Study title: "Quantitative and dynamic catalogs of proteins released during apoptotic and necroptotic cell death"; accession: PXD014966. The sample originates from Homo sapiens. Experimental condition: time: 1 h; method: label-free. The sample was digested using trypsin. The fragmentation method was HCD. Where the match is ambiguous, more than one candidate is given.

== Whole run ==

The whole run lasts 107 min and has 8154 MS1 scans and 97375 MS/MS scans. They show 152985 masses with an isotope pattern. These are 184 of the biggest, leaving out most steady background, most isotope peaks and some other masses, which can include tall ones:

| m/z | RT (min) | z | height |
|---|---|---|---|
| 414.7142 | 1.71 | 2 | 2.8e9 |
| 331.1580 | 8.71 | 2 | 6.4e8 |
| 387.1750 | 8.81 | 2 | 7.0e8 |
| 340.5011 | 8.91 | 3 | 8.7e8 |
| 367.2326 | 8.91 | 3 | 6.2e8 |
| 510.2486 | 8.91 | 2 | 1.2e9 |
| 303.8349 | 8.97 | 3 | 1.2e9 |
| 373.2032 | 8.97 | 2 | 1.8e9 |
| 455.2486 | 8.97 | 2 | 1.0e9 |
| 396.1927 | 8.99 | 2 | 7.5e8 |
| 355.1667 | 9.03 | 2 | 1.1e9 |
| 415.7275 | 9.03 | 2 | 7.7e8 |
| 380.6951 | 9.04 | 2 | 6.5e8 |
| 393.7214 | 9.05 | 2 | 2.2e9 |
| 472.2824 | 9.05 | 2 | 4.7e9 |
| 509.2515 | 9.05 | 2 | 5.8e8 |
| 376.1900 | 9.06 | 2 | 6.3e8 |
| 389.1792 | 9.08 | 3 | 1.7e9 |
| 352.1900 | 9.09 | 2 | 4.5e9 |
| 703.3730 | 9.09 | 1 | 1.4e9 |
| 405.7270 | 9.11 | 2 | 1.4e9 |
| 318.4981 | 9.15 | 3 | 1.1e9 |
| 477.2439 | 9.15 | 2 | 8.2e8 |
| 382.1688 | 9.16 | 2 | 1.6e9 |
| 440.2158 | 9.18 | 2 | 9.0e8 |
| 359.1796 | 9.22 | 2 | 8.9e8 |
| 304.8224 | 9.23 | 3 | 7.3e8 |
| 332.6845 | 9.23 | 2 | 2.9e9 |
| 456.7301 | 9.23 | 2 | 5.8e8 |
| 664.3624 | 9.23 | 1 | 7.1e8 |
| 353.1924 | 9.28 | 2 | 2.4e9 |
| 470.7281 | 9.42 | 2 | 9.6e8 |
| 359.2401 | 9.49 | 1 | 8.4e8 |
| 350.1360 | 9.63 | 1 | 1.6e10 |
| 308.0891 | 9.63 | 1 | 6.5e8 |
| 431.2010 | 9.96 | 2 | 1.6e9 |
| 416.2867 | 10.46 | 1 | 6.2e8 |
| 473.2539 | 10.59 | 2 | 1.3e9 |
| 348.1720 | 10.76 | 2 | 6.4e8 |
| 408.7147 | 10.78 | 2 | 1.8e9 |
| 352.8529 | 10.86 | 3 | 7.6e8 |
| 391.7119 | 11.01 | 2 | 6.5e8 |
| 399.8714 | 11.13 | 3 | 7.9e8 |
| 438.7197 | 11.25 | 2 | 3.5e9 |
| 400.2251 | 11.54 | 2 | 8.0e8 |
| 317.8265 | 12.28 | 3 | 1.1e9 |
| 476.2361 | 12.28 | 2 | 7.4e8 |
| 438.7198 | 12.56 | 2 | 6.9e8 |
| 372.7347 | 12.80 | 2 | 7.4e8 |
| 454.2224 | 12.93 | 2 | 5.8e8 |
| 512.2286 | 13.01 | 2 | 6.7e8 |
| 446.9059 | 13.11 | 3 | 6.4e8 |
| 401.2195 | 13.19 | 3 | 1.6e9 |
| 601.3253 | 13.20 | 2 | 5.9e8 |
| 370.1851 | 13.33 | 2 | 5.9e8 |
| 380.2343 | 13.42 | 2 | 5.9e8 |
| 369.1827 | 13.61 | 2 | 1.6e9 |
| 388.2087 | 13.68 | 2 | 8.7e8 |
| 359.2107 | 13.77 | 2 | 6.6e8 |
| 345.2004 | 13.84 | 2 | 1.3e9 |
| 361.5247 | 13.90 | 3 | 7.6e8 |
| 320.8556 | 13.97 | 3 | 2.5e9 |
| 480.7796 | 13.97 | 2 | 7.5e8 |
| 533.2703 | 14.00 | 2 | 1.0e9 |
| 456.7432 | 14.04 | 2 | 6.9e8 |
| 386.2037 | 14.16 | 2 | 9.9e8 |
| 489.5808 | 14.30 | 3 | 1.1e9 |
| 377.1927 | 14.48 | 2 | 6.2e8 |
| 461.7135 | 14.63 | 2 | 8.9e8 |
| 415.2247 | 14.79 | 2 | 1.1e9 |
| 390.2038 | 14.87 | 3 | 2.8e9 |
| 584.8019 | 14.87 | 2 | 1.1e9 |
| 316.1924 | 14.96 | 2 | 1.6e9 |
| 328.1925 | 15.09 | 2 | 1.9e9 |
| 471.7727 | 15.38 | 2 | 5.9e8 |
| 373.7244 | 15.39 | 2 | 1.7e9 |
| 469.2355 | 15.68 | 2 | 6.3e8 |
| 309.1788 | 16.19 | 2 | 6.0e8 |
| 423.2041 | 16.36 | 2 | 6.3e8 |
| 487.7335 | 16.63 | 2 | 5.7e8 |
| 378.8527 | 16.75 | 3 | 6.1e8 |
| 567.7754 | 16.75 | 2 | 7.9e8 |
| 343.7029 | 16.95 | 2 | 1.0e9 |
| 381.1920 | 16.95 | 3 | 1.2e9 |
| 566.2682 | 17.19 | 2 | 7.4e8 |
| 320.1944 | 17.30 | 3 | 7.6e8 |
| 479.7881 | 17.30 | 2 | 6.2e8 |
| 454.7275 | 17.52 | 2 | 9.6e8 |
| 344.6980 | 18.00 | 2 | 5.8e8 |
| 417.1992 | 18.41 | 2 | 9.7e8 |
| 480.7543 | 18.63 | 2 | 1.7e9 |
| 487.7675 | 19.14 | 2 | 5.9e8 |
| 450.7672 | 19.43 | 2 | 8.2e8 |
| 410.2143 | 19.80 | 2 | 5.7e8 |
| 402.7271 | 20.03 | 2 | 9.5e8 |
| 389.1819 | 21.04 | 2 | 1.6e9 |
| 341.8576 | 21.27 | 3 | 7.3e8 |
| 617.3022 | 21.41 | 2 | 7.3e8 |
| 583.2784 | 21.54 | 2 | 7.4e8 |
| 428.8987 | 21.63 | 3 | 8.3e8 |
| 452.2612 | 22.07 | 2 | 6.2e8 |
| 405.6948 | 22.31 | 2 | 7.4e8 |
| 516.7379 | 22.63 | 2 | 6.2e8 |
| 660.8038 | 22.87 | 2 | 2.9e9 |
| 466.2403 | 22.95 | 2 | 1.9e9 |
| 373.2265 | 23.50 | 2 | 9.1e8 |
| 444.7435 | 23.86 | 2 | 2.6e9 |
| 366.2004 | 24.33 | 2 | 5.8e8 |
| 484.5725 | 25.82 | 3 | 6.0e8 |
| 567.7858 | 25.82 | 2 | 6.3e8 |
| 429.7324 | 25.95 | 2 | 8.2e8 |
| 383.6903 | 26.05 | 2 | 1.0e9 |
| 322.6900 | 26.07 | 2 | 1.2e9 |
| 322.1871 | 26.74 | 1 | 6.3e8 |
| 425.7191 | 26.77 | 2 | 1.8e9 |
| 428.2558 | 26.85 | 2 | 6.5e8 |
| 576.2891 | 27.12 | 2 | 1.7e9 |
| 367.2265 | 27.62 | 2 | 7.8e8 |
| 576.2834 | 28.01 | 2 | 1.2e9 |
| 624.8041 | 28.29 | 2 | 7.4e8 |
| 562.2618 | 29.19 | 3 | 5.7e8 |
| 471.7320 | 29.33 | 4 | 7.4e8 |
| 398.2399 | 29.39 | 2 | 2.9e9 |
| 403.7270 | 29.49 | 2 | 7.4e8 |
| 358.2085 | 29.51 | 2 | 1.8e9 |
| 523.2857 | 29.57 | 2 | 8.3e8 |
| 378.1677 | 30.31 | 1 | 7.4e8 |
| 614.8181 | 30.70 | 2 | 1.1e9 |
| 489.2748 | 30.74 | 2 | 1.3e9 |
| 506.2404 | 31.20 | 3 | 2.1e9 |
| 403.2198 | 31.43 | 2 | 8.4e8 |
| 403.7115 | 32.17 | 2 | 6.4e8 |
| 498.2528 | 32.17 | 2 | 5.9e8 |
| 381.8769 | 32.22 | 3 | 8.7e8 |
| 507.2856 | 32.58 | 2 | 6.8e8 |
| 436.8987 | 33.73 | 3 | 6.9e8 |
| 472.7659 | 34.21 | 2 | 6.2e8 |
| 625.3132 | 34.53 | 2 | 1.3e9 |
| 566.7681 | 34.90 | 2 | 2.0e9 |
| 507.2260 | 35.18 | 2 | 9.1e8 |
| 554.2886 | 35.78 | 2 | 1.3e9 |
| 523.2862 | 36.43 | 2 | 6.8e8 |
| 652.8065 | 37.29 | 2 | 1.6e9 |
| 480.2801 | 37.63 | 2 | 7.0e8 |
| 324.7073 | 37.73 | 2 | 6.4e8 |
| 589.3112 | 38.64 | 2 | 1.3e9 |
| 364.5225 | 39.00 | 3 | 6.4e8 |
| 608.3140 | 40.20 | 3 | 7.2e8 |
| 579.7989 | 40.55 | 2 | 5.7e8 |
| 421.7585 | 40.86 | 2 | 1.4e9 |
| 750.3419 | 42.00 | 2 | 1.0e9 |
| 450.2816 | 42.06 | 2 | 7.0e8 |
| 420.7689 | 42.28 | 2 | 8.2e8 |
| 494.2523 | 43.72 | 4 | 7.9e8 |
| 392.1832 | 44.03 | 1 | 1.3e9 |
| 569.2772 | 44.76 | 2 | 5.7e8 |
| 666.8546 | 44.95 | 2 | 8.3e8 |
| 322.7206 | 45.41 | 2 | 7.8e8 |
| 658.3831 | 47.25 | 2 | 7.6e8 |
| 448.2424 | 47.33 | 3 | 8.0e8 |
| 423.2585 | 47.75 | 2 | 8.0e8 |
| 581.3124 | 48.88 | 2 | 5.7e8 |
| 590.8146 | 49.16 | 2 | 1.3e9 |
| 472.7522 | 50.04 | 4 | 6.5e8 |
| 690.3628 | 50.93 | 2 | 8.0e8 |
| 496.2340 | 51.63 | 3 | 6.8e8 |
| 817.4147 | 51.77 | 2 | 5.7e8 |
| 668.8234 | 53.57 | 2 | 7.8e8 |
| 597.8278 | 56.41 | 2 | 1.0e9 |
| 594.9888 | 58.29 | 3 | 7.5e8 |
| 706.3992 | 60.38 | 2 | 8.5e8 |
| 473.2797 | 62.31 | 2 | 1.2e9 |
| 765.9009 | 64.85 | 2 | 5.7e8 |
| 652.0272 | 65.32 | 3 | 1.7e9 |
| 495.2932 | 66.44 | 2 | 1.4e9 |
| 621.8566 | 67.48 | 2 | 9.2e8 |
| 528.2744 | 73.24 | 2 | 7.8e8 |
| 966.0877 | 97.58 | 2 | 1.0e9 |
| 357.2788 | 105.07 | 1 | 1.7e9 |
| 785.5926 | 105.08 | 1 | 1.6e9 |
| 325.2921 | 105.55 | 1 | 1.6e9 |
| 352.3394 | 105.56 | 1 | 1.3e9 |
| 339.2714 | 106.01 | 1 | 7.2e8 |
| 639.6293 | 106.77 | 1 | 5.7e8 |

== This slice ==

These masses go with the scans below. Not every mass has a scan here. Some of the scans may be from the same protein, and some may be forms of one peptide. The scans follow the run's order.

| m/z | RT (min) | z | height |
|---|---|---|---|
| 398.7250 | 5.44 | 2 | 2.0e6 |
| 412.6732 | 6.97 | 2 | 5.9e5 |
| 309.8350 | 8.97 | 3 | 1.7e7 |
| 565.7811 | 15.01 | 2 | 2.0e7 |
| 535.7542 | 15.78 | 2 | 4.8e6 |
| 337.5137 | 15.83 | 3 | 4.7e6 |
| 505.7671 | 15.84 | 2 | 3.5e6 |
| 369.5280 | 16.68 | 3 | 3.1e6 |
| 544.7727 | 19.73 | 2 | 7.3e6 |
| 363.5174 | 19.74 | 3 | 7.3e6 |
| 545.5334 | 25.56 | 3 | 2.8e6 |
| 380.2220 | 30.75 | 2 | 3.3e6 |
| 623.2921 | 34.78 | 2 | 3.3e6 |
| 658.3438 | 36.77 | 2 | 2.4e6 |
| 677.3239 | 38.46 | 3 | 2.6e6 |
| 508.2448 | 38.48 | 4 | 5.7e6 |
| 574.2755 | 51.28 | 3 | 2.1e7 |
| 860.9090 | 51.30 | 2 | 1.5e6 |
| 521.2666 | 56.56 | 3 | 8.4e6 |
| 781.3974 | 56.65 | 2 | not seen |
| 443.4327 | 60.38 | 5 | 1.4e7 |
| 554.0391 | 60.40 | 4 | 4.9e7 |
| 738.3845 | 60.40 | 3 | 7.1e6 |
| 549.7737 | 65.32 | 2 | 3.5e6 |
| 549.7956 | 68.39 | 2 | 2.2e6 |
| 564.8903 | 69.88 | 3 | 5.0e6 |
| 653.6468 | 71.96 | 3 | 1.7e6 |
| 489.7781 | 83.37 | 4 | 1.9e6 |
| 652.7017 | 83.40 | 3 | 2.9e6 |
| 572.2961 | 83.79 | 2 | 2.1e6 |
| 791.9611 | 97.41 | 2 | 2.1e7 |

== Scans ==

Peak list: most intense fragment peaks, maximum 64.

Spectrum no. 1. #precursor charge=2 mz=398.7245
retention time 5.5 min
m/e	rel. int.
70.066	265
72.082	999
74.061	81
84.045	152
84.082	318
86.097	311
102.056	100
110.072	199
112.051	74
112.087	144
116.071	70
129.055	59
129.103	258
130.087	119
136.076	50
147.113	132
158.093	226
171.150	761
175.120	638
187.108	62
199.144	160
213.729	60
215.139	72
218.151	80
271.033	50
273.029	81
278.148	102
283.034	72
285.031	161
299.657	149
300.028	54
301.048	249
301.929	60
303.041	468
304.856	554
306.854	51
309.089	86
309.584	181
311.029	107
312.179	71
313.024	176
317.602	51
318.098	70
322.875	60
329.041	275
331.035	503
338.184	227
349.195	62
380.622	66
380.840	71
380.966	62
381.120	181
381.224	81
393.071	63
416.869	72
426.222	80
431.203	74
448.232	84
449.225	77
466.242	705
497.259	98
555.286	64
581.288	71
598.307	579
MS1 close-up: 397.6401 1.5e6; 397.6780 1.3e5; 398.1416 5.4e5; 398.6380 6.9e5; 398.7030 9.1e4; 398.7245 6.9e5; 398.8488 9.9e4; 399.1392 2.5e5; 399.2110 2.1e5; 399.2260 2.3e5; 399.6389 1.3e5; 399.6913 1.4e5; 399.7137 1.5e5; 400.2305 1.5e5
First choice: VVTANHR, 0.99
Fragment ions:
72.082 Imm-V
74.061 Imm-T
110.072 Imm-H
112.087 Imm-R-NH3
158.093 y1-NH3
171.150 a2
175.120 y1
199.144 b2
299.657 y5++
312.179 y2
349.195 y6++
426.222 y3
497.259 y4
598.307 y5

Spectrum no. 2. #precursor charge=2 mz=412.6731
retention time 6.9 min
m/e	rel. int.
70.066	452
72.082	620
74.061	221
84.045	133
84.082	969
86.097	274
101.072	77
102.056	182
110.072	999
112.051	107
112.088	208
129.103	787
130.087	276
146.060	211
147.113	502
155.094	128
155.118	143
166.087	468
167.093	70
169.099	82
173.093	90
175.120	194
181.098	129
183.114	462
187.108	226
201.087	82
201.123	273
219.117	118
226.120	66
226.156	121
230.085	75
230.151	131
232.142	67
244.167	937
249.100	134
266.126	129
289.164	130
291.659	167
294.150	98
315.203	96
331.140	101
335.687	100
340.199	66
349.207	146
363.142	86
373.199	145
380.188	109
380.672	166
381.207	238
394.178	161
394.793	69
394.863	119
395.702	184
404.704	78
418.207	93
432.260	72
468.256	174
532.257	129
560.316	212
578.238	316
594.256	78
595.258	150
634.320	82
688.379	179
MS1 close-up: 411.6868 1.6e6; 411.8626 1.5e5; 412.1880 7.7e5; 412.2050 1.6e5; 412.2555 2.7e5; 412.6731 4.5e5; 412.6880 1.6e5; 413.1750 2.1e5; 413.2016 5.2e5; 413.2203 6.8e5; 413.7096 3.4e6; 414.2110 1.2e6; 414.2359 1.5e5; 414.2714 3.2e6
First choice: VM[Oxidation]C[Carbamidomethyl]EGGR, 0.90
Fragment ions:
72.082 Imm-V
84.045 Imm-E-H2O
102.056 Imm-E
112.088 Imm-R-NH3
175.120 y1
183.114 b2-CH4SO
219.117 a2
232.142 y2
289.164 y3
331.140 y6-CH4SO++
363.142 y6++
418.207 y4
578.238 y5

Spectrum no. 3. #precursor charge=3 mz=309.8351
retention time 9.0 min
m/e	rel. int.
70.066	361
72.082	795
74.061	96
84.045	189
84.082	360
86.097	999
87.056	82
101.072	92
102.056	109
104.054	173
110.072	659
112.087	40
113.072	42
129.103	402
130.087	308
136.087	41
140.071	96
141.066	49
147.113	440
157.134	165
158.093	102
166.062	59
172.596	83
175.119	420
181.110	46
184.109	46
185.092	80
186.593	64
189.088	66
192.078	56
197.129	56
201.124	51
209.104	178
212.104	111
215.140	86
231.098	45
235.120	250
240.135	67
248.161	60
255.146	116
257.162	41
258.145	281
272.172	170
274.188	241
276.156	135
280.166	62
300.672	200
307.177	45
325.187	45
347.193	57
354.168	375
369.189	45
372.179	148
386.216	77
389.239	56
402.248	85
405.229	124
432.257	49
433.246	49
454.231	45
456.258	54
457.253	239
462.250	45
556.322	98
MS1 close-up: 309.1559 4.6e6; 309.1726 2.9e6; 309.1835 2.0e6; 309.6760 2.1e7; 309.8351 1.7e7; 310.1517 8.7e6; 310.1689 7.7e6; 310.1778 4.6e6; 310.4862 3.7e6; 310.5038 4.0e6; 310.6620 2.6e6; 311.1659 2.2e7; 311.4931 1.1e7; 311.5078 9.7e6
First choice: HPHVANPR, 0.99
Fragment ions:
70.066 Imm-P
72.082 Imm-V
87.056 Imm-N
110.072 Imm-H
112.087 Imm-R-NH3
158.093 y1-NH3
175.119 y1
186.593 b3++
235.120 b2
255.146 y2-NH3
272.172 y2
347.193 y6++
354.168 b3-H2O
369.189 y3-NH3
372.179 b3
386.216 y3
405.229 internal PHVA
457.253 y4
556.322 y5

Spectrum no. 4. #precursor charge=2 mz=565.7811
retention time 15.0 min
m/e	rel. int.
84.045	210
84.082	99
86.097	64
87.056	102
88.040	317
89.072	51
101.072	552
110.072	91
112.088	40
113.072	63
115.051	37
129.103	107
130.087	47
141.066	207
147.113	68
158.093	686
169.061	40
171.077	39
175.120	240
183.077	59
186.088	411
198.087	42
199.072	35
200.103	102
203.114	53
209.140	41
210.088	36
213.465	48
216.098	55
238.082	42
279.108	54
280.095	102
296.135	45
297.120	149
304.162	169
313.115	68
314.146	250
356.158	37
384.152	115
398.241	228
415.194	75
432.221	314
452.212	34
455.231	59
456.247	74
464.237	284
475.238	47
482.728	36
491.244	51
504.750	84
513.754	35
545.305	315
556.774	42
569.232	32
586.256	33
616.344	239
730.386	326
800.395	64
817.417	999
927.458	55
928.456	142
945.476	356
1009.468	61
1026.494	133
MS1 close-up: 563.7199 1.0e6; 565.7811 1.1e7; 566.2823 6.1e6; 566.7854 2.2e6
First choice: NAQSNALQER, 0.99
Fragment ions:
84.045 Imm-E-H2O
86.097 Imm-L/I
87.056 a1
101.072 Imm-Q
112.088 Imm-R-NH3
158.093 a2
169.061 b2-NH3
175.120 y1
186.088 b2
198.087 internal QS-H2O
200.103 internal AQ
216.098 internal QS
296.135 b3-H2O
297.120 b3-NH3
304.162 y2
314.146 b3
384.152 b4-NH3
415.194 y3-NH3
432.221 y3
464.237 y8-H2O++
545.305 y4
556.774 parent-H2O++
569.232 b6-NH3
586.256 b6
616.344 y5
730.386 y6
800.395 y7-NH3
817.417 y7
927.458 y8-H2O
928.456 y8-NH3
945.476 y8

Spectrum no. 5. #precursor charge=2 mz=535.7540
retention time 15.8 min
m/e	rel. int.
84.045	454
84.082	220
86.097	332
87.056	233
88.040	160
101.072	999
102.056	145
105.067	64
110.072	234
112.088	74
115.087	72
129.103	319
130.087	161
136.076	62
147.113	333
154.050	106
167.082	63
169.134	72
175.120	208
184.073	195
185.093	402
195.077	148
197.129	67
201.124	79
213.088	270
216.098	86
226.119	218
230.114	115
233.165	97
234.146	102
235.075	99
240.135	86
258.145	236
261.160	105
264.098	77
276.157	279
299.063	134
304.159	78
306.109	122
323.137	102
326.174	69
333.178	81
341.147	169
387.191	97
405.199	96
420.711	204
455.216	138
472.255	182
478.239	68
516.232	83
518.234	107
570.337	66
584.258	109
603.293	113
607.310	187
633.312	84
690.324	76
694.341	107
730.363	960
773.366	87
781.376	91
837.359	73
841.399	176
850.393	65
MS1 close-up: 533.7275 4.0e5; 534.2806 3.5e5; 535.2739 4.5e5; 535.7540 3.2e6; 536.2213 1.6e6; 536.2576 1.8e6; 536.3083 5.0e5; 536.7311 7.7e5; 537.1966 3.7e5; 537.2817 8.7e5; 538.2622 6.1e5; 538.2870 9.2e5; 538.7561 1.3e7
First choice: DPQPVEEEK, 0.99
Fragment ions:
84.045 Imm-E-H2O
84.082 Imm-K-NH3
88.040 a1
101.072 Imm-Q
102.056 Imm-E
129.103 y1-H2O
130.087 y1-NH3
147.113 y1
185.093 a2
195.077 b2-H2O
213.088 b2
258.145 y2-H2O
276.157 y2
323.137 b3-H2O
326.174 internal PVE
341.147 b3
387.191 y3-H2O
405.199 y3
420.711 y7-H2O++
455.216 internal PVEE
478.239 y8++
516.232 y4-H2O
584.258 internal PVEEE
633.312 y5
730.363 y6
841.399 y7-NH3

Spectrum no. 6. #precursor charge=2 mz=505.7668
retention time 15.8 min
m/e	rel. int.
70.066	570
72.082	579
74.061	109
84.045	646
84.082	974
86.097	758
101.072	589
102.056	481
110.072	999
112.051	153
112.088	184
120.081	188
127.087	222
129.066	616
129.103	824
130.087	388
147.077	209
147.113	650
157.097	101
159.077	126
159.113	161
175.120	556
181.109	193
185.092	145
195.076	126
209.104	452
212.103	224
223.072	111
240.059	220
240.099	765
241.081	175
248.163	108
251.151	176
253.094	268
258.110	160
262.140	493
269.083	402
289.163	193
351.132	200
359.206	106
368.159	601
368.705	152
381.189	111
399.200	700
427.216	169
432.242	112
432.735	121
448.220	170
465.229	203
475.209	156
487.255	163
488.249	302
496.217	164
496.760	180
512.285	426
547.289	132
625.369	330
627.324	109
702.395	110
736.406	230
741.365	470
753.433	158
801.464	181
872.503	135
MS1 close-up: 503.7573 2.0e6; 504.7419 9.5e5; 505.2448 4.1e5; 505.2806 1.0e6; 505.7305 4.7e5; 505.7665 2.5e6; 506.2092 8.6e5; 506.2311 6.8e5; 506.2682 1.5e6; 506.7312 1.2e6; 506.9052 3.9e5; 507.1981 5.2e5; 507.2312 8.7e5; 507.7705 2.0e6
First choice: EQQLLHDK, 0.99
Fragment ions:
84.045 Imm-E-H2O
84.082 Imm-K-NH3
86.097 Imm-L/I
101.072 Imm-Q
102.056 a1
110.072 Imm-H
129.103 y1-H2O
130.087 y1-NH3
147.113 y1
240.099 b2-H2O
241.081 b2-NH3
258.110 b2
262.140 y2
368.159 b3-H2O
368.705 y6-NH3++
381.189 y3-H2O
399.200 y3
432.242 y7-H2O++
432.735 y7-NH3++
496.760 parent-H2O++
512.285 y4
625.369 y5
736.406 y6-NH3
753.433 y6

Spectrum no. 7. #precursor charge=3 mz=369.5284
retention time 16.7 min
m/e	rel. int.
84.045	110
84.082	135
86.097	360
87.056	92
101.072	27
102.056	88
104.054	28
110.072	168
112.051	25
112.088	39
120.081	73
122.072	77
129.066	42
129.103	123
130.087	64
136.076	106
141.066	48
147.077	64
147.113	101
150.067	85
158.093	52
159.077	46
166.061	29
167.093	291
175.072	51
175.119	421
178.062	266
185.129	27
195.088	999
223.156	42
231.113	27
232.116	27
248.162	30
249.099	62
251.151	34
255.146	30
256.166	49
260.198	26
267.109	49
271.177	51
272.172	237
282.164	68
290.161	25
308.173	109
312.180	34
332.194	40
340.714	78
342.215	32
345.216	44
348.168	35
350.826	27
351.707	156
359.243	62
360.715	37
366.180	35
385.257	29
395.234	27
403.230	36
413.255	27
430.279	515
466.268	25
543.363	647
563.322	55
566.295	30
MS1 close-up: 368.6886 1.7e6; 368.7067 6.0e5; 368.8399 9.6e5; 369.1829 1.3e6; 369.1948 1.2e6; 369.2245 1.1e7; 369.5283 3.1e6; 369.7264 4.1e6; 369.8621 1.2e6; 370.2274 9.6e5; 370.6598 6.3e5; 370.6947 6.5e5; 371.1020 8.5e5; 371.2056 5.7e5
First choice: EHVQNNLPR, 0.95
Fragment ions:
84.045 Imm-E-H2O
86.097 Imm-L/I
87.056 Imm-N
101.072 Imm-Q
102.056 a1
110.072 Imm-H
112.088 Imm-R-NH3
158.093 y1-NH3
175.119 y1
249.099 b2-H2O
255.146 y2-NH3
267.109 b2
272.172 y2
348.168 b3-H2O
366.180 b3
385.257 y3

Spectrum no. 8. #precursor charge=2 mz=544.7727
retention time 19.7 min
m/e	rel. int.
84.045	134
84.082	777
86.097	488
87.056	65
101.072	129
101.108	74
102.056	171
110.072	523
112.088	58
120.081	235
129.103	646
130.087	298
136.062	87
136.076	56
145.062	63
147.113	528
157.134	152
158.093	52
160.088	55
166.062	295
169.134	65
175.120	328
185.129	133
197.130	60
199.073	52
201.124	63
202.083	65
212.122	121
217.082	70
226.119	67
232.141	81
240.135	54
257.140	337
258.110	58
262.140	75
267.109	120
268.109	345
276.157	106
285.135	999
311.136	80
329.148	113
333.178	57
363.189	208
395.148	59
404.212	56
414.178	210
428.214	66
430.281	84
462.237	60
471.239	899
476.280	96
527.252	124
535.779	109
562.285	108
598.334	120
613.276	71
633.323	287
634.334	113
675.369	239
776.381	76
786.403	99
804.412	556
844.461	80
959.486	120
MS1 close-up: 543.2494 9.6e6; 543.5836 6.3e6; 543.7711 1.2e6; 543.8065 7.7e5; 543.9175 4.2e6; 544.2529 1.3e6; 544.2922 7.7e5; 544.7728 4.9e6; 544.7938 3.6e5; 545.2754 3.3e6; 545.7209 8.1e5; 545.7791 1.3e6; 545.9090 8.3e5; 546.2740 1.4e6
First choice: FHEAQLSEK, 0.99
Fragment ions:
84.045 Imm-E-H2O
84.082 Imm-K-NH3
86.097 Imm-L/I
101.072 Imm-Q
101.108 Imm-K
102.056 Imm-E
110.072 Imm-H
120.081 Imm-F
129.103 y1-H2O
130.087 y1-NH3
147.113 y1
199.073 internal SE-H2O
201.124 internal LS
217.082 internal SE
257.140 a2
267.109 internal HE
276.157 y2
285.135 b2
311.136 internal EAQ-H2O
329.148 internal EAQ
363.189 y3
414.178 b3
462.237 y8-H2O++
471.239 y8++
613.276 b5
675.369 y6
786.403 y7-H2O
804.412 y7

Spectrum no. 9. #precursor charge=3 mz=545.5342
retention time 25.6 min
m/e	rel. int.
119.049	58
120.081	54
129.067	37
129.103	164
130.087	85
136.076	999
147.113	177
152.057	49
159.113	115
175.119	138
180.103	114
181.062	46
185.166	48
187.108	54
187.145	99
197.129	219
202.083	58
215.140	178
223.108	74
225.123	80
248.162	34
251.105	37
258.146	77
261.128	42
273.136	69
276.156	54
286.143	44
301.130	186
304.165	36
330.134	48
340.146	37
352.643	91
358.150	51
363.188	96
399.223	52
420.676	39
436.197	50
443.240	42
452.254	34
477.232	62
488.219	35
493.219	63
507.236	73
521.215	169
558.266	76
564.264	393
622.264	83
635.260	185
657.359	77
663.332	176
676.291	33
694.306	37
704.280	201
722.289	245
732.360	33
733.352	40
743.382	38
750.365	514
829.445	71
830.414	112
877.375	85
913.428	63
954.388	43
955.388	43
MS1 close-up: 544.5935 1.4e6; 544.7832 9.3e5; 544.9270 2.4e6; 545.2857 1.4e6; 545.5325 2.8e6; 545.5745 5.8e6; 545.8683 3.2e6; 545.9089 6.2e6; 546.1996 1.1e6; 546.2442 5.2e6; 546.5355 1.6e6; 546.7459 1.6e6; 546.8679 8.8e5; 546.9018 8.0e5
First choice: not identified
Several fragments fit a peptide of similar m/z: HYGYNSYSVSNSEK (3+), giving y1 147.113, y2 276.156, b2 301.130, b3 358.150, y3 363.188, y4 477.232, b4 521.215, y5 564.264, b5 635.260, y6 663.332, b6 722.289, y7 750.365, y8 913.428

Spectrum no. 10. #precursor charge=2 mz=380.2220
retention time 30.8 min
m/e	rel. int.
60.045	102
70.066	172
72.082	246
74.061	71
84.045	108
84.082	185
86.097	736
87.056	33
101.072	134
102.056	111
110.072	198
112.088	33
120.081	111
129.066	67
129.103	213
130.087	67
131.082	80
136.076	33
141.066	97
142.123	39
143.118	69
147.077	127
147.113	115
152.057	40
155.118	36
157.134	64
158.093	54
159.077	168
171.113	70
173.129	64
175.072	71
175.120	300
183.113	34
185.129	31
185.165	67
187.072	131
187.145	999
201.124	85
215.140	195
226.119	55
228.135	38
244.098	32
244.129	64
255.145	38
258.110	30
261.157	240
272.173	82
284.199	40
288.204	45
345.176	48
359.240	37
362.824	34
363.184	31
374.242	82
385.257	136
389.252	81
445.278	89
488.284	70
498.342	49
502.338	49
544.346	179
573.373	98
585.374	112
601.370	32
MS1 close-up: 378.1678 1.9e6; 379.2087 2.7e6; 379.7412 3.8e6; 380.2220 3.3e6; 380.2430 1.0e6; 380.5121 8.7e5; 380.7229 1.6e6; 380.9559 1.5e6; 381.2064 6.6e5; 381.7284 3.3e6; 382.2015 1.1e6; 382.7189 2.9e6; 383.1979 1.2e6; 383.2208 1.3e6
First choice: SSSILPR, 0.80; something else, 0.20
Fragment ions:
60.045 a1
70.066 Imm-P
86.097 Imm-L/I
112.088 Imm-R-NH3
147.077 a2
158.093 y1-NH3
175.072 b2
175.120 y1
255.145 y2-NH3
272.173 y2
385.257 y3
498.342 y4
585.374 y5

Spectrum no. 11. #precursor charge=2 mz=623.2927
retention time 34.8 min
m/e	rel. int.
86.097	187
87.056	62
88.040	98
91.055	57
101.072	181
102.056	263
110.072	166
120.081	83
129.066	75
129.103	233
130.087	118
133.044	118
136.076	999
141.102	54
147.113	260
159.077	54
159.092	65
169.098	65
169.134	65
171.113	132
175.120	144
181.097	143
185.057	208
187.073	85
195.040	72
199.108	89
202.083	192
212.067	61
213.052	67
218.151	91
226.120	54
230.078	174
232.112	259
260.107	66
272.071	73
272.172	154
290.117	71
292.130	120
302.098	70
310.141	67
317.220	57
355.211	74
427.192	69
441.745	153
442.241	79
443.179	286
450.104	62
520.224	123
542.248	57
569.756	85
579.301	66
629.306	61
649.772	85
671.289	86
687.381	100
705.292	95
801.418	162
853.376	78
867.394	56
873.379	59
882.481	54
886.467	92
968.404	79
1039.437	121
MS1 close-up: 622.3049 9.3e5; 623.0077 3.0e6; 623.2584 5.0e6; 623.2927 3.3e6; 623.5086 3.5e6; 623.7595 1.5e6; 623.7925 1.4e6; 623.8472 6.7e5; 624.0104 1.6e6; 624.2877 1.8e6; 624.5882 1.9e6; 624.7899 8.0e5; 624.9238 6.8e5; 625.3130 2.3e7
First choice: SNNESSFYAVK, 0.90
Fragment ions:
87.056 Imm-N
102.056 Imm-E
120.081 Imm-F
129.103 y1-H2O
130.087 y1-NH3
136.076 Imm-Y
147.113 y1
185.057 b2-NH3
202.083 b2
317.220 y3
801.418 y7
Probable co-eluting peptide: DNPTEDVEYQC[Carbamidomethyl]VADNC[Carbamidomethyl]HSHAK (4+), giving y2 218.151, b2 230.078, y3 355.211, y4 442.241, y5 579.301, y7 853.376, y8 968.404, y9 1039.437

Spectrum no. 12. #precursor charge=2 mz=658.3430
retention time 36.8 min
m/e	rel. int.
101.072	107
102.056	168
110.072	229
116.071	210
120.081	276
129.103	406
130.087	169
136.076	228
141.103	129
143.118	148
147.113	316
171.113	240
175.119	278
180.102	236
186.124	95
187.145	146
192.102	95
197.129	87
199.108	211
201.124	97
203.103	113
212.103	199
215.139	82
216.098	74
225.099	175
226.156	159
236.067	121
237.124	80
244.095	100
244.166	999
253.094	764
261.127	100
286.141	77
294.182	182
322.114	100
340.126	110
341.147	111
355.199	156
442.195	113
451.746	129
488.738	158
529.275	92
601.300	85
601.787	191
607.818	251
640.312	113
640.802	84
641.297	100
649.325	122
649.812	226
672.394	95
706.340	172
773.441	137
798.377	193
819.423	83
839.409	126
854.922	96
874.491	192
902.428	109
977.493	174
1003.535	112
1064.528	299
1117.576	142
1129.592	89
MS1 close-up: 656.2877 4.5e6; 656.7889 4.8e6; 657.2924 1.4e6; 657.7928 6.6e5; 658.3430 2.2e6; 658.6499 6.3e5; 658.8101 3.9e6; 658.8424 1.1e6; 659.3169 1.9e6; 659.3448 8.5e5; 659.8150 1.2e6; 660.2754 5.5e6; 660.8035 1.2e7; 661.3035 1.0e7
First choice: TPNETTSVLEPK, 0.99
Fragment ions:
102.056 Imm-E
129.103 y1-H2O
130.087 y1-NH3
147.113 y1
171.113 a2
199.108 b2
226.156 y2-H2O
244.166 y2
341.147 internal PNE
355.199 y3-H2O
442.195 b4
607.818 y11++
672.394 y6
773.441 y7
874.491 y8
1003.535 y9
1117.576 y10
Probable co-eluting peptide: DHSGTLGPEEFK (2+), giving b2 253.094, y2 294.182, b3 340.126, y5 649.325, y6 706.340, y7 819.423, y9 977.493, y10 1064.528

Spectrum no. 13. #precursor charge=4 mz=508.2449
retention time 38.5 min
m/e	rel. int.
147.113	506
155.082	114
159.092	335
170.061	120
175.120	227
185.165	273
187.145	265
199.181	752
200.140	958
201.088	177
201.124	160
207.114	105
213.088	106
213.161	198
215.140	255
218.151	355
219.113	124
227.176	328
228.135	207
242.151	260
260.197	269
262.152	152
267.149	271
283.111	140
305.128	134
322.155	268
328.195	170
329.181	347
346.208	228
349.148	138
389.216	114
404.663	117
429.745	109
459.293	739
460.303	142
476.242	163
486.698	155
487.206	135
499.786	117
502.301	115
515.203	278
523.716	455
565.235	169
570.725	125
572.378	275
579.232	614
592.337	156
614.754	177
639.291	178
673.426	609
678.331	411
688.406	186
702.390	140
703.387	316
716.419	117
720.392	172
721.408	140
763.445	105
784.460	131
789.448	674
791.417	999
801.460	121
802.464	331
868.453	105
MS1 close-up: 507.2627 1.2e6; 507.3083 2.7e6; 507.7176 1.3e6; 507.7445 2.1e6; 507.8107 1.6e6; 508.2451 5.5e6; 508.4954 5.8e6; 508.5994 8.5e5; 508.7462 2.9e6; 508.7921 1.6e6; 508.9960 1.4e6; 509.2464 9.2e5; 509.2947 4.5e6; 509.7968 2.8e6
First choice: WYHGHM[Oxidation]SGGQAETLLQAK, 0.98
Fragment ions:
147.113 y1
159.092 Imm-W
200.140 y2-H2O
201.124 y2-NH3
218.151 y2
322.155 a2
329.181 y3-NH3
346.208 y3
459.293 y4
486.698 b8++
487.206 b3
515.203 b9++
570.725 b10-NH3++
572.378 y5
579.232 b10++
614.754 b11++
673.426 y6
784.460 y7-H2O
802.464 y7

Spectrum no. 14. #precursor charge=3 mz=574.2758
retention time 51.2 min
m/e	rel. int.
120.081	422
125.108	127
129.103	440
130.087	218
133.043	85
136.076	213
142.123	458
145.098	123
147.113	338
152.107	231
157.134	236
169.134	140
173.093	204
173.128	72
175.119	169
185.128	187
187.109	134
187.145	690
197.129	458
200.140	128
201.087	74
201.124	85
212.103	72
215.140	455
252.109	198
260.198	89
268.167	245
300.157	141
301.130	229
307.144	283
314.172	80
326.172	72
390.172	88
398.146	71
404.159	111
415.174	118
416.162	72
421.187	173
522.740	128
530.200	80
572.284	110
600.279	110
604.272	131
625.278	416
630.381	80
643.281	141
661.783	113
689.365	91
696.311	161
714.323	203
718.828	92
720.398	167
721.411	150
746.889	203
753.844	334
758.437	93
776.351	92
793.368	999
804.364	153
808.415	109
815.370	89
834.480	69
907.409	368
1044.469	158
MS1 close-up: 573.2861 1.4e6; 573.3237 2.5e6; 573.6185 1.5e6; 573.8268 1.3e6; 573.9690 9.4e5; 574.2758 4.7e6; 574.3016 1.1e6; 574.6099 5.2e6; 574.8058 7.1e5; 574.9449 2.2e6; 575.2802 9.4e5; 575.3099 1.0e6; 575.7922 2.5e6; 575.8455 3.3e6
First choice: LTALDYHNPAGFNC[Carbamidomethyl]K, 0.99
Fragment ions:
120.081 Imm-F
129.103 y1-H2O
130.087 y1-NH3
133.043 Imm-C(cam)
136.076 Imm-Y
145.098 internal TA-CO
147.113 y1
157.134 internal AL-CO
173.093 internal TA
185.128 internal AL
187.145 a2
197.129 b2-H2O
212.103 internal NP
215.140 b2
252.109 internal HN
268.167 b3-H2O
300.157 internal ALD
301.130 internal YH
307.144 y2
404.159 y3-NH3
415.174 internal YHN
421.187 y3
522.740 y9++
530.200 internal DYHN
604.272 y10++
625.278 y5
661.783 y11++
696.311 y6
753.844 y13++
793.368 y7
804.364 y14++
907.409 y8
1044.469 y9

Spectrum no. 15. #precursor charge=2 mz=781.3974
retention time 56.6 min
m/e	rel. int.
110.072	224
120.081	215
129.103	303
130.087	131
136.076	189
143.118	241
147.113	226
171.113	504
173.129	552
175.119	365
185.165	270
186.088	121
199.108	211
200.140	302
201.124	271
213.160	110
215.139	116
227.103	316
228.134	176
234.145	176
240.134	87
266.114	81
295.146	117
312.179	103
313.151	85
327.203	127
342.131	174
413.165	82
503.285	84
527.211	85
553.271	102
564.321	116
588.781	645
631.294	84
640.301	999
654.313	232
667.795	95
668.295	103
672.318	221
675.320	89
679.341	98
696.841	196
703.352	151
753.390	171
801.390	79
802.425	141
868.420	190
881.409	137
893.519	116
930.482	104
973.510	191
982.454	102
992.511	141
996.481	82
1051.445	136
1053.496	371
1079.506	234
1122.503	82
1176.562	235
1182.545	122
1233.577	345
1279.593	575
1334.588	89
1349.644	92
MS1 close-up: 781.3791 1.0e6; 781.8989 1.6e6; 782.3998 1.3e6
First choice: VINIDFRDPEESK, 0.90
Fragment ions:
120.081 Imm-F
129.103 y1-H2O
130.087 y1-NH3
147.113 y1
185.165 a2
213.160 b2
234.145 y2
327.203 b3
675.320 y11++
973.510 b8
1122.503 y9
1349.644 y11

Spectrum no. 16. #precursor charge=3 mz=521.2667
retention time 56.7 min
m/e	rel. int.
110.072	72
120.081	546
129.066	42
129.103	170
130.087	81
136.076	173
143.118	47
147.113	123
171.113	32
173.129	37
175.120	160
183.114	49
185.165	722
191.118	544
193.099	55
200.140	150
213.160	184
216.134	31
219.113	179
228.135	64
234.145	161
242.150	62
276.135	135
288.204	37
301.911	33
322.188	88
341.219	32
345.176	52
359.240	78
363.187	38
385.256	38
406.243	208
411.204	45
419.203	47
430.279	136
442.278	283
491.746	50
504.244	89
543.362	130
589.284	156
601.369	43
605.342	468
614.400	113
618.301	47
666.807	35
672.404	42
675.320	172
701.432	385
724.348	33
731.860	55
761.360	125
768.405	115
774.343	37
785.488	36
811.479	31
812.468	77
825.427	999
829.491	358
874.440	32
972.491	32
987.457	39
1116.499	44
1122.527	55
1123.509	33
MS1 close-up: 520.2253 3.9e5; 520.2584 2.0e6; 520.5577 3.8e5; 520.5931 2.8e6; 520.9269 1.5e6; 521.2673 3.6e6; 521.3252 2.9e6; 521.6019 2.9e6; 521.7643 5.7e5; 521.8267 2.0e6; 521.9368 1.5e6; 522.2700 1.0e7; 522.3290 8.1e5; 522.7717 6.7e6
The same neutral mass as scan 15, at another charge and at about the same time. Recurring here: that scan's b2, y1, y2 and y11++.
First choice: VINIDFRDPEESK, 0.99
Fragment ions:
120.081 Imm-F
129.103 y1-H2O
130.087 y1-NH3
147.113 y1
185.165 a2
213.160 b2
216.134 y2-H2O
234.145 y2
345.176 y3-H2O
363.187 y3
419.203 internal DFR
504.244 y8++
589.284 y5
618.301 y10++
666.807 y11-NH3++
675.320 y11++
731.860 y12++
Probable co-eluting peptide: VLQSALAAIR (2+), giving y1 175.120, y2 288.204, b3 341.219, y3 359.240, y4 430.279, y5 543.362, y6 614.400, y7 701.432, y8 829.491

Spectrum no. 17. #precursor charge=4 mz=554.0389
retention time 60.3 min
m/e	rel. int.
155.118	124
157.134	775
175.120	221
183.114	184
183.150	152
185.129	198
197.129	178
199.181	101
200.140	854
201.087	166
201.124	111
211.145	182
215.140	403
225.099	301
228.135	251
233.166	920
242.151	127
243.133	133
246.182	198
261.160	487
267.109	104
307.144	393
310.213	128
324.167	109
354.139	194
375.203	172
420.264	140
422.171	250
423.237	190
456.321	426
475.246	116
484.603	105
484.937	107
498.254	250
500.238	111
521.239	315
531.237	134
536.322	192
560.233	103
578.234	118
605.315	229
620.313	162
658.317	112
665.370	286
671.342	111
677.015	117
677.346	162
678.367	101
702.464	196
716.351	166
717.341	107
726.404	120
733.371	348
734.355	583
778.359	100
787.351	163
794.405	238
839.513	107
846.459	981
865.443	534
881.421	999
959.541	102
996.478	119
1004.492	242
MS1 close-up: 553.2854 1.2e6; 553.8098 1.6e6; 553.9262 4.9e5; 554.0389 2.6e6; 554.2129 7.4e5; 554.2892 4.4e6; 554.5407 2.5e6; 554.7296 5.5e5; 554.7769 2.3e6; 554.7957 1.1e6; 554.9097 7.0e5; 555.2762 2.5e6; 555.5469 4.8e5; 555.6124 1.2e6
First choice: AISHEHSPSDLEAHFVPLVK, 0.90
Fragment ions:
157.134 a2
185.129 b2
246.182 y2
420.264 y7++
423.237 y11+++
456.321 y4
484.603 y13+++
484.937 y13+++ isotope
531.237 b10++
677.015 y18+++
677.346 y18+++ isotope
702.464 y6
726.404 y13++
839.513 y7

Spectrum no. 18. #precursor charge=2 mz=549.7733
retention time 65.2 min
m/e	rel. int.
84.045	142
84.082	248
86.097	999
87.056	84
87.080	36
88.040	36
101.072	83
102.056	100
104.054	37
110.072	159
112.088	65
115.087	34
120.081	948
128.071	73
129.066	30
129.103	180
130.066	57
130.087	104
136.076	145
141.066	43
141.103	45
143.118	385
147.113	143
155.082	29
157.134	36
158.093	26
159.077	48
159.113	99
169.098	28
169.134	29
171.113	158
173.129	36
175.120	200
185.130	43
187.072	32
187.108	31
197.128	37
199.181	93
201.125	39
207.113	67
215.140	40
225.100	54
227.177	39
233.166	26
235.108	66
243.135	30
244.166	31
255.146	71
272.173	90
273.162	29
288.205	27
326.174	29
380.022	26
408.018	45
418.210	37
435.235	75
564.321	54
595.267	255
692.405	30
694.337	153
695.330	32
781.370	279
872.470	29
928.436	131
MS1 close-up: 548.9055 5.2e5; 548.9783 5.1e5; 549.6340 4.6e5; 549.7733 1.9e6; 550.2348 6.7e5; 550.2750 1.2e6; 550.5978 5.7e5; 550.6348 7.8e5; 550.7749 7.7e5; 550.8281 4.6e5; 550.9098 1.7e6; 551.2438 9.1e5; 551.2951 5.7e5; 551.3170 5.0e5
First choice: GLFSVC[Carbamidomethyl]YPR, 0.99
Fragment ions:
86.097 Imm-L/I
112.088 Imm-R-NH3
120.081 Imm-F
136.076 Imm-Y
143.118 a2
158.093 y1-NH3
159.113 internal SV-CO
169.098 internal SV-H2O
171.113 b2
175.120 y1
187.108 internal SV
207.113 internal FS-CO
235.108 internal FS
255.146 y2-NH3
272.173 y2
418.210 y3-NH3
435.235 y3
595.267 y4
694.337 y5
781.370 y6
928.436 y7

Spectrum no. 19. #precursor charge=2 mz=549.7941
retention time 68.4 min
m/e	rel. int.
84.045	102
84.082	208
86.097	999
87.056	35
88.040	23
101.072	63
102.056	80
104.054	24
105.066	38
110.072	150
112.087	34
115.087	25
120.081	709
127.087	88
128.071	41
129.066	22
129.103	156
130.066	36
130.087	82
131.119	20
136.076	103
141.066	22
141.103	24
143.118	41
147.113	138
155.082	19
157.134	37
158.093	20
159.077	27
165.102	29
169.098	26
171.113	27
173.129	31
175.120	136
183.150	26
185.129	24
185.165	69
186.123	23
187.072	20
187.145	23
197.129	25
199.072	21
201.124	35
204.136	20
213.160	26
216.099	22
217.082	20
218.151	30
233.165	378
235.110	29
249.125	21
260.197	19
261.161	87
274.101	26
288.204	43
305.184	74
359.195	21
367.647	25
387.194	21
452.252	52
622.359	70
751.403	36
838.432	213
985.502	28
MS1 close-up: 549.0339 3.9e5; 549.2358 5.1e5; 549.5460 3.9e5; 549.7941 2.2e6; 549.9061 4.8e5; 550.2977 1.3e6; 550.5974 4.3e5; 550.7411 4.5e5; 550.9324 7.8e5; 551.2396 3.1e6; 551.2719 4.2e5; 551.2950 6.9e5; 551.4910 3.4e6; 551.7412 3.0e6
First choice: LFSEGLFSAK, 0.99
Fragment ions:
84.045 Imm-E-H2O
84.082 Imm-K-NH3
86.097 Imm-L/I
102.056 Imm-E
120.081 Imm-F
129.103 y1-H2O
130.087 y1-NH3
141.066 internal SA-H2O
143.118 internal GL-CO
147.113 y1
159.077 internal SA
171.113 internal GL
187.072 internal EG
199.072 internal SE-H2O
201.124 y2-NH3
217.082 internal SE
218.151 y2
233.165 a2
235.110 internal FS
261.161 b2
305.184 y3
452.252 y4
622.359 y6
751.403 y7
838.432 y8
985.502 y9

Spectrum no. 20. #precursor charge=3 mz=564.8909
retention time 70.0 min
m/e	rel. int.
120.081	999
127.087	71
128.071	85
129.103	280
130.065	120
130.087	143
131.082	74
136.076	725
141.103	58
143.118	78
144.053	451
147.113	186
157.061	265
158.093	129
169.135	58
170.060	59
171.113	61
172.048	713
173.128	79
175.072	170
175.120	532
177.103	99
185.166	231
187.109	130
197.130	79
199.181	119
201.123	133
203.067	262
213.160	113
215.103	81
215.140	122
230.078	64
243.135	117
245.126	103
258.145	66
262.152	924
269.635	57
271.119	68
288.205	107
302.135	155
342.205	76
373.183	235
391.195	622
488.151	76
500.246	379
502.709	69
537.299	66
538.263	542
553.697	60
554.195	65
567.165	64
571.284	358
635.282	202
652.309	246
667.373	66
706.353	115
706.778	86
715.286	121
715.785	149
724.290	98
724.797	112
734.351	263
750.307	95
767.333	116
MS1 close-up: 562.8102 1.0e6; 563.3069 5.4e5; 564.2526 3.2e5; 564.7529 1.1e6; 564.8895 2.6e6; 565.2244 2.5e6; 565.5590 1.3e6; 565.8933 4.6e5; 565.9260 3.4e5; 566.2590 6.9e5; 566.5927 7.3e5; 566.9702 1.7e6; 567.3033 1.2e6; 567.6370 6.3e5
First choice: unknown

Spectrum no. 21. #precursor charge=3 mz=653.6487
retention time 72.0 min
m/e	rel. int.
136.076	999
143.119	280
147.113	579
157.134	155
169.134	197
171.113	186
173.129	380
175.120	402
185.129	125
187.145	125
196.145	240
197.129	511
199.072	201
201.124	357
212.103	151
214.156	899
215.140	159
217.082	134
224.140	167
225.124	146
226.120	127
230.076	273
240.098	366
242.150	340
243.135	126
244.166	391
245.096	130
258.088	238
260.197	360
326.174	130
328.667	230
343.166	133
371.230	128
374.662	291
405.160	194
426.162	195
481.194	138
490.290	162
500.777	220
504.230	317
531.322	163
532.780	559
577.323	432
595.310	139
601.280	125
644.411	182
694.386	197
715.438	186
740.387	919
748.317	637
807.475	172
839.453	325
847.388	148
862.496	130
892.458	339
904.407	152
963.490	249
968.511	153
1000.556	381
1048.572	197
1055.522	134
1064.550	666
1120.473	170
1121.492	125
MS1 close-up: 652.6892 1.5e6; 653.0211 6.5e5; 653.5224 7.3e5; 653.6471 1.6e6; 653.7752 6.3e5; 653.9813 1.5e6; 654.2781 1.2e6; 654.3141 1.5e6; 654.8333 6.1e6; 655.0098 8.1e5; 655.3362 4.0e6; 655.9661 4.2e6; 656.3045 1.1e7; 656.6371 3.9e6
First choice: VPFC[Carbamidomethyl]PM[Oxidation]VGSEVYSTEIK, 0.98
Fragment ions:
136.076 Imm-Y
147.113 y1
169.134 a2
197.129 b2
260.197 y2
371.230 y3-H2O
405.160 internal PFC[Carbamidomethyl]
481.194 internal YSTE
490.290 y4
504.230 b4
577.323 y5
601.280 b5
740.387 y6
748.317 b6
839.453 y7
847.388 b7
904.407 b8
968.511 y8
1055.522 y9
1120.473 b10

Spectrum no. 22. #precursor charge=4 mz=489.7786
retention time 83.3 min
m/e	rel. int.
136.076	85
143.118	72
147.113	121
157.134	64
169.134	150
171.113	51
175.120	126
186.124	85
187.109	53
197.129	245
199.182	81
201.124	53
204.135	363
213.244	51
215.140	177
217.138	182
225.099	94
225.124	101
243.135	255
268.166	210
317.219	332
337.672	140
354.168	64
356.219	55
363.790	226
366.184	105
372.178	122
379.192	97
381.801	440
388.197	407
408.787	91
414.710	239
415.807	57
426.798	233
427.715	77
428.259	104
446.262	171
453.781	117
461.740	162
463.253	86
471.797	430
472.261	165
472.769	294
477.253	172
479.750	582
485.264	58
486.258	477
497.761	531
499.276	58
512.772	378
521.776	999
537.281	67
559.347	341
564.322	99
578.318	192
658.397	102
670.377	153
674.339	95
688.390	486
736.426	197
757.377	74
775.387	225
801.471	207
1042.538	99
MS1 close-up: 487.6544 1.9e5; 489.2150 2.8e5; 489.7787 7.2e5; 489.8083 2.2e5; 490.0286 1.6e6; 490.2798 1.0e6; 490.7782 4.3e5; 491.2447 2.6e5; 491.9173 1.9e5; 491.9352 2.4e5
First choice: HSAQIHTPVAIIELELGK, 0.99
Fragment ions:
143.118 internal VA-CO
147.113 y1
169.134 internal PV-CO
171.113 internal VA
186.124 y2-H2O
187.109 y2-NH3
197.129 internal PV
204.135 y2
215.140 internal IE-CO
225.099 b2
225.124 internal IE-H2O
243.135 internal IE
268.166 internal PVA
317.219 y3
337.672 b6++
354.168 internal ELE-H2O
356.219 internal IIE
372.178 internal ELE
379.192 b7-H2O++
388.197 b7++
427.715 b8-H2O++
446.262 y4
477.253 b9-H2O++
485.264 internal IELE
486.258 b9++
512.772 b10-H2O++
521.776 b10++
537.281 b5
559.347 y5
578.318 b11++
670.377 y6-H2O
674.339 b6
688.390 y6
757.377 b7-H2O
775.387 b7
801.471 y7
1042.538 b10

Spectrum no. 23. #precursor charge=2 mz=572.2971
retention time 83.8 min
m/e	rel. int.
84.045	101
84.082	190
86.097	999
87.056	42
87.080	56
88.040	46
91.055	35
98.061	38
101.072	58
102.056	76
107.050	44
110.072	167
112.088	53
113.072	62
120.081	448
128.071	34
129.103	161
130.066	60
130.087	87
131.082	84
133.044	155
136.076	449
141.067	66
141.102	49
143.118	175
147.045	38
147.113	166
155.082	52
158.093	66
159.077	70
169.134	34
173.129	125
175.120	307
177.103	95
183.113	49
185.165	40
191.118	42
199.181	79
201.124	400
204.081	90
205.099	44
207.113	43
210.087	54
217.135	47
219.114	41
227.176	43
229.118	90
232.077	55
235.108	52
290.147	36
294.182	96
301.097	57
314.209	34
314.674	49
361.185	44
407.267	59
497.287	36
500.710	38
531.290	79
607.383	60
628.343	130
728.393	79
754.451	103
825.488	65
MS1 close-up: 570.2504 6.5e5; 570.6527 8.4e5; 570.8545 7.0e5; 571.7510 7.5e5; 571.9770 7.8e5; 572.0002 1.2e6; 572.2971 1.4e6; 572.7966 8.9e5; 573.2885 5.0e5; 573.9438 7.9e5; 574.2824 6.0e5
First choice: GTC[Carbamidomethyl]AFSILFK, 0.99
Fragment ions:
84.082 Imm-K-NH3
86.097 Imm-L/I
120.081 Imm-F
129.103 y1-H2O
130.087 y1-NH3
131.082 a2
133.044 Imm-C(cam)
141.067 b2-H2O
147.113 y1
159.077 b2
294.182 y2
301.097 b3-H2O
314.209 internal SIL
407.267 y3
607.383 y5
754.451 y6
825.488 y7

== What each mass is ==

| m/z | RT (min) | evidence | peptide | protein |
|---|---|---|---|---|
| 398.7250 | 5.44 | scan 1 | VVTANHR | GAPVD1 |
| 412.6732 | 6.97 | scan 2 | VM[Oxidation]C[Carbamidomethyl]EGGR | PTPN6 |
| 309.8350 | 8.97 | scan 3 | HPHVANPR | PCID2 |
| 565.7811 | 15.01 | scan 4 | NAQSNALQER | IGF2R |
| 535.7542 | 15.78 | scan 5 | DPQPVEEEK | SMIM12 |
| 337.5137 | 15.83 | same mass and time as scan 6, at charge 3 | EQQLLHDK | PNISR |
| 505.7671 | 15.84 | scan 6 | EQQLLHDK | PNISR |
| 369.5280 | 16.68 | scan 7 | EHVQNNLPR | PRPF39 |
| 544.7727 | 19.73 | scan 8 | FHEAQLSEK | NUP155 |
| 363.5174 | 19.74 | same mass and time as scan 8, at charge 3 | FHEAQLSEK | NUP155 |
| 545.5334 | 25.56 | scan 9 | unknown | - |
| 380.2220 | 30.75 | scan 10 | SSSILPR (uncertain) | POGZ, if the peptide is right |
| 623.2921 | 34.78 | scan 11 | SNNESSFYAVK | PRPF39 |
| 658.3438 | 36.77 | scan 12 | TPNETTSVLEPK | PNISR |
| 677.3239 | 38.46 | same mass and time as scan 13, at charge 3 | WYHGHM[Oxidation]SGGQAETLLQAK | PTPN6 |
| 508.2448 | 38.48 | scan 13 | WYHGHM[Oxidation]SGGQAETLLQAK | PTPN6 |
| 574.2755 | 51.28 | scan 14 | LTALDYHNPAGFNC[Carbamidomethyl]K | RTRAF |
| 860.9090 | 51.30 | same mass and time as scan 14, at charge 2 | LTALDYHNPAGFNC[Carbamidomethyl]K | RTRAF |
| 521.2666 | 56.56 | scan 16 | VINIDFRDPEESK | PREP |
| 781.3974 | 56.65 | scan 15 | VINIDFRDPEESK | PREP |
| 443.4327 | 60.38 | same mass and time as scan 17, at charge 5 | AISHEHSPSDLEAHFVPLVK | PPP2R1A |
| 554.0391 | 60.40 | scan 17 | AISHEHSPSDLEAHFVPLVK | PPP2R1A |
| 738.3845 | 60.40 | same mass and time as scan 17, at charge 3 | AISHEHSPSDLEAHFVPLVK | PPP2R1A |
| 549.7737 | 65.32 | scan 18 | GLFSVC[Carbamidomethyl]YPR | PPP2R1A (or a close relative) |
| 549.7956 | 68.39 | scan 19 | LFSEGLFSAK | GAPVD1 |
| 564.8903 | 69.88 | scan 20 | unknown | - |
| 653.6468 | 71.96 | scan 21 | VPFC[Carbamidomethyl]PM[Oxidation]VGSEVYSTEIK | RUVBL1 |
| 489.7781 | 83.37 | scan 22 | HSAQIHTPVAIIELELGK | COMMD1 |
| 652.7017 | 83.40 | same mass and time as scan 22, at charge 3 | HSAQIHTPVAIIELELGK | COMMD1 |
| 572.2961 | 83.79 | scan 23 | GTC[Carbamidomethyl]AFSILFK | GAPVD1 |
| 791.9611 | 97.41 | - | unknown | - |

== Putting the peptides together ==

- Scans 1, 19 and 23: 3 peptides of GTPase-activating protein and VPS9 domain-containing protein 1 (GAPVD1, Q14C86). These scans cover residues 174-193 and 1354-1360 of its 1478 residues.
- Scans 2 and 13: 2 peptides of Tyrosine-protein phosphatase non-receptor type 6 (PTPN6, P29350). These scans cover residues 110-127 and 169-175 of its 595 residues.
- Scans 6 and 12: 2 peptides of Arginine/serine-rich protein PNISR (PNISR, Q8TF01). These scans cover residues 432-439 and 485-496 of its 805 residues.
- Scans 7 and 11: 2 peptides of Pre-mRNA-processing factor 39 (PRPF39, Q86UA1). These scans cover residues 249-257 and 487-497 of its 669 residues.
- Scans 17 and 18: 2 peptides of Serine/threonine-protein phosphatase 2A 65 kDa regulatory subunit A alpha isoform (PPP2R1A, P30153). These scans cover residues 114-133 and 149-157 of its 589 residues. 1 of the peptides could also come from a close relative.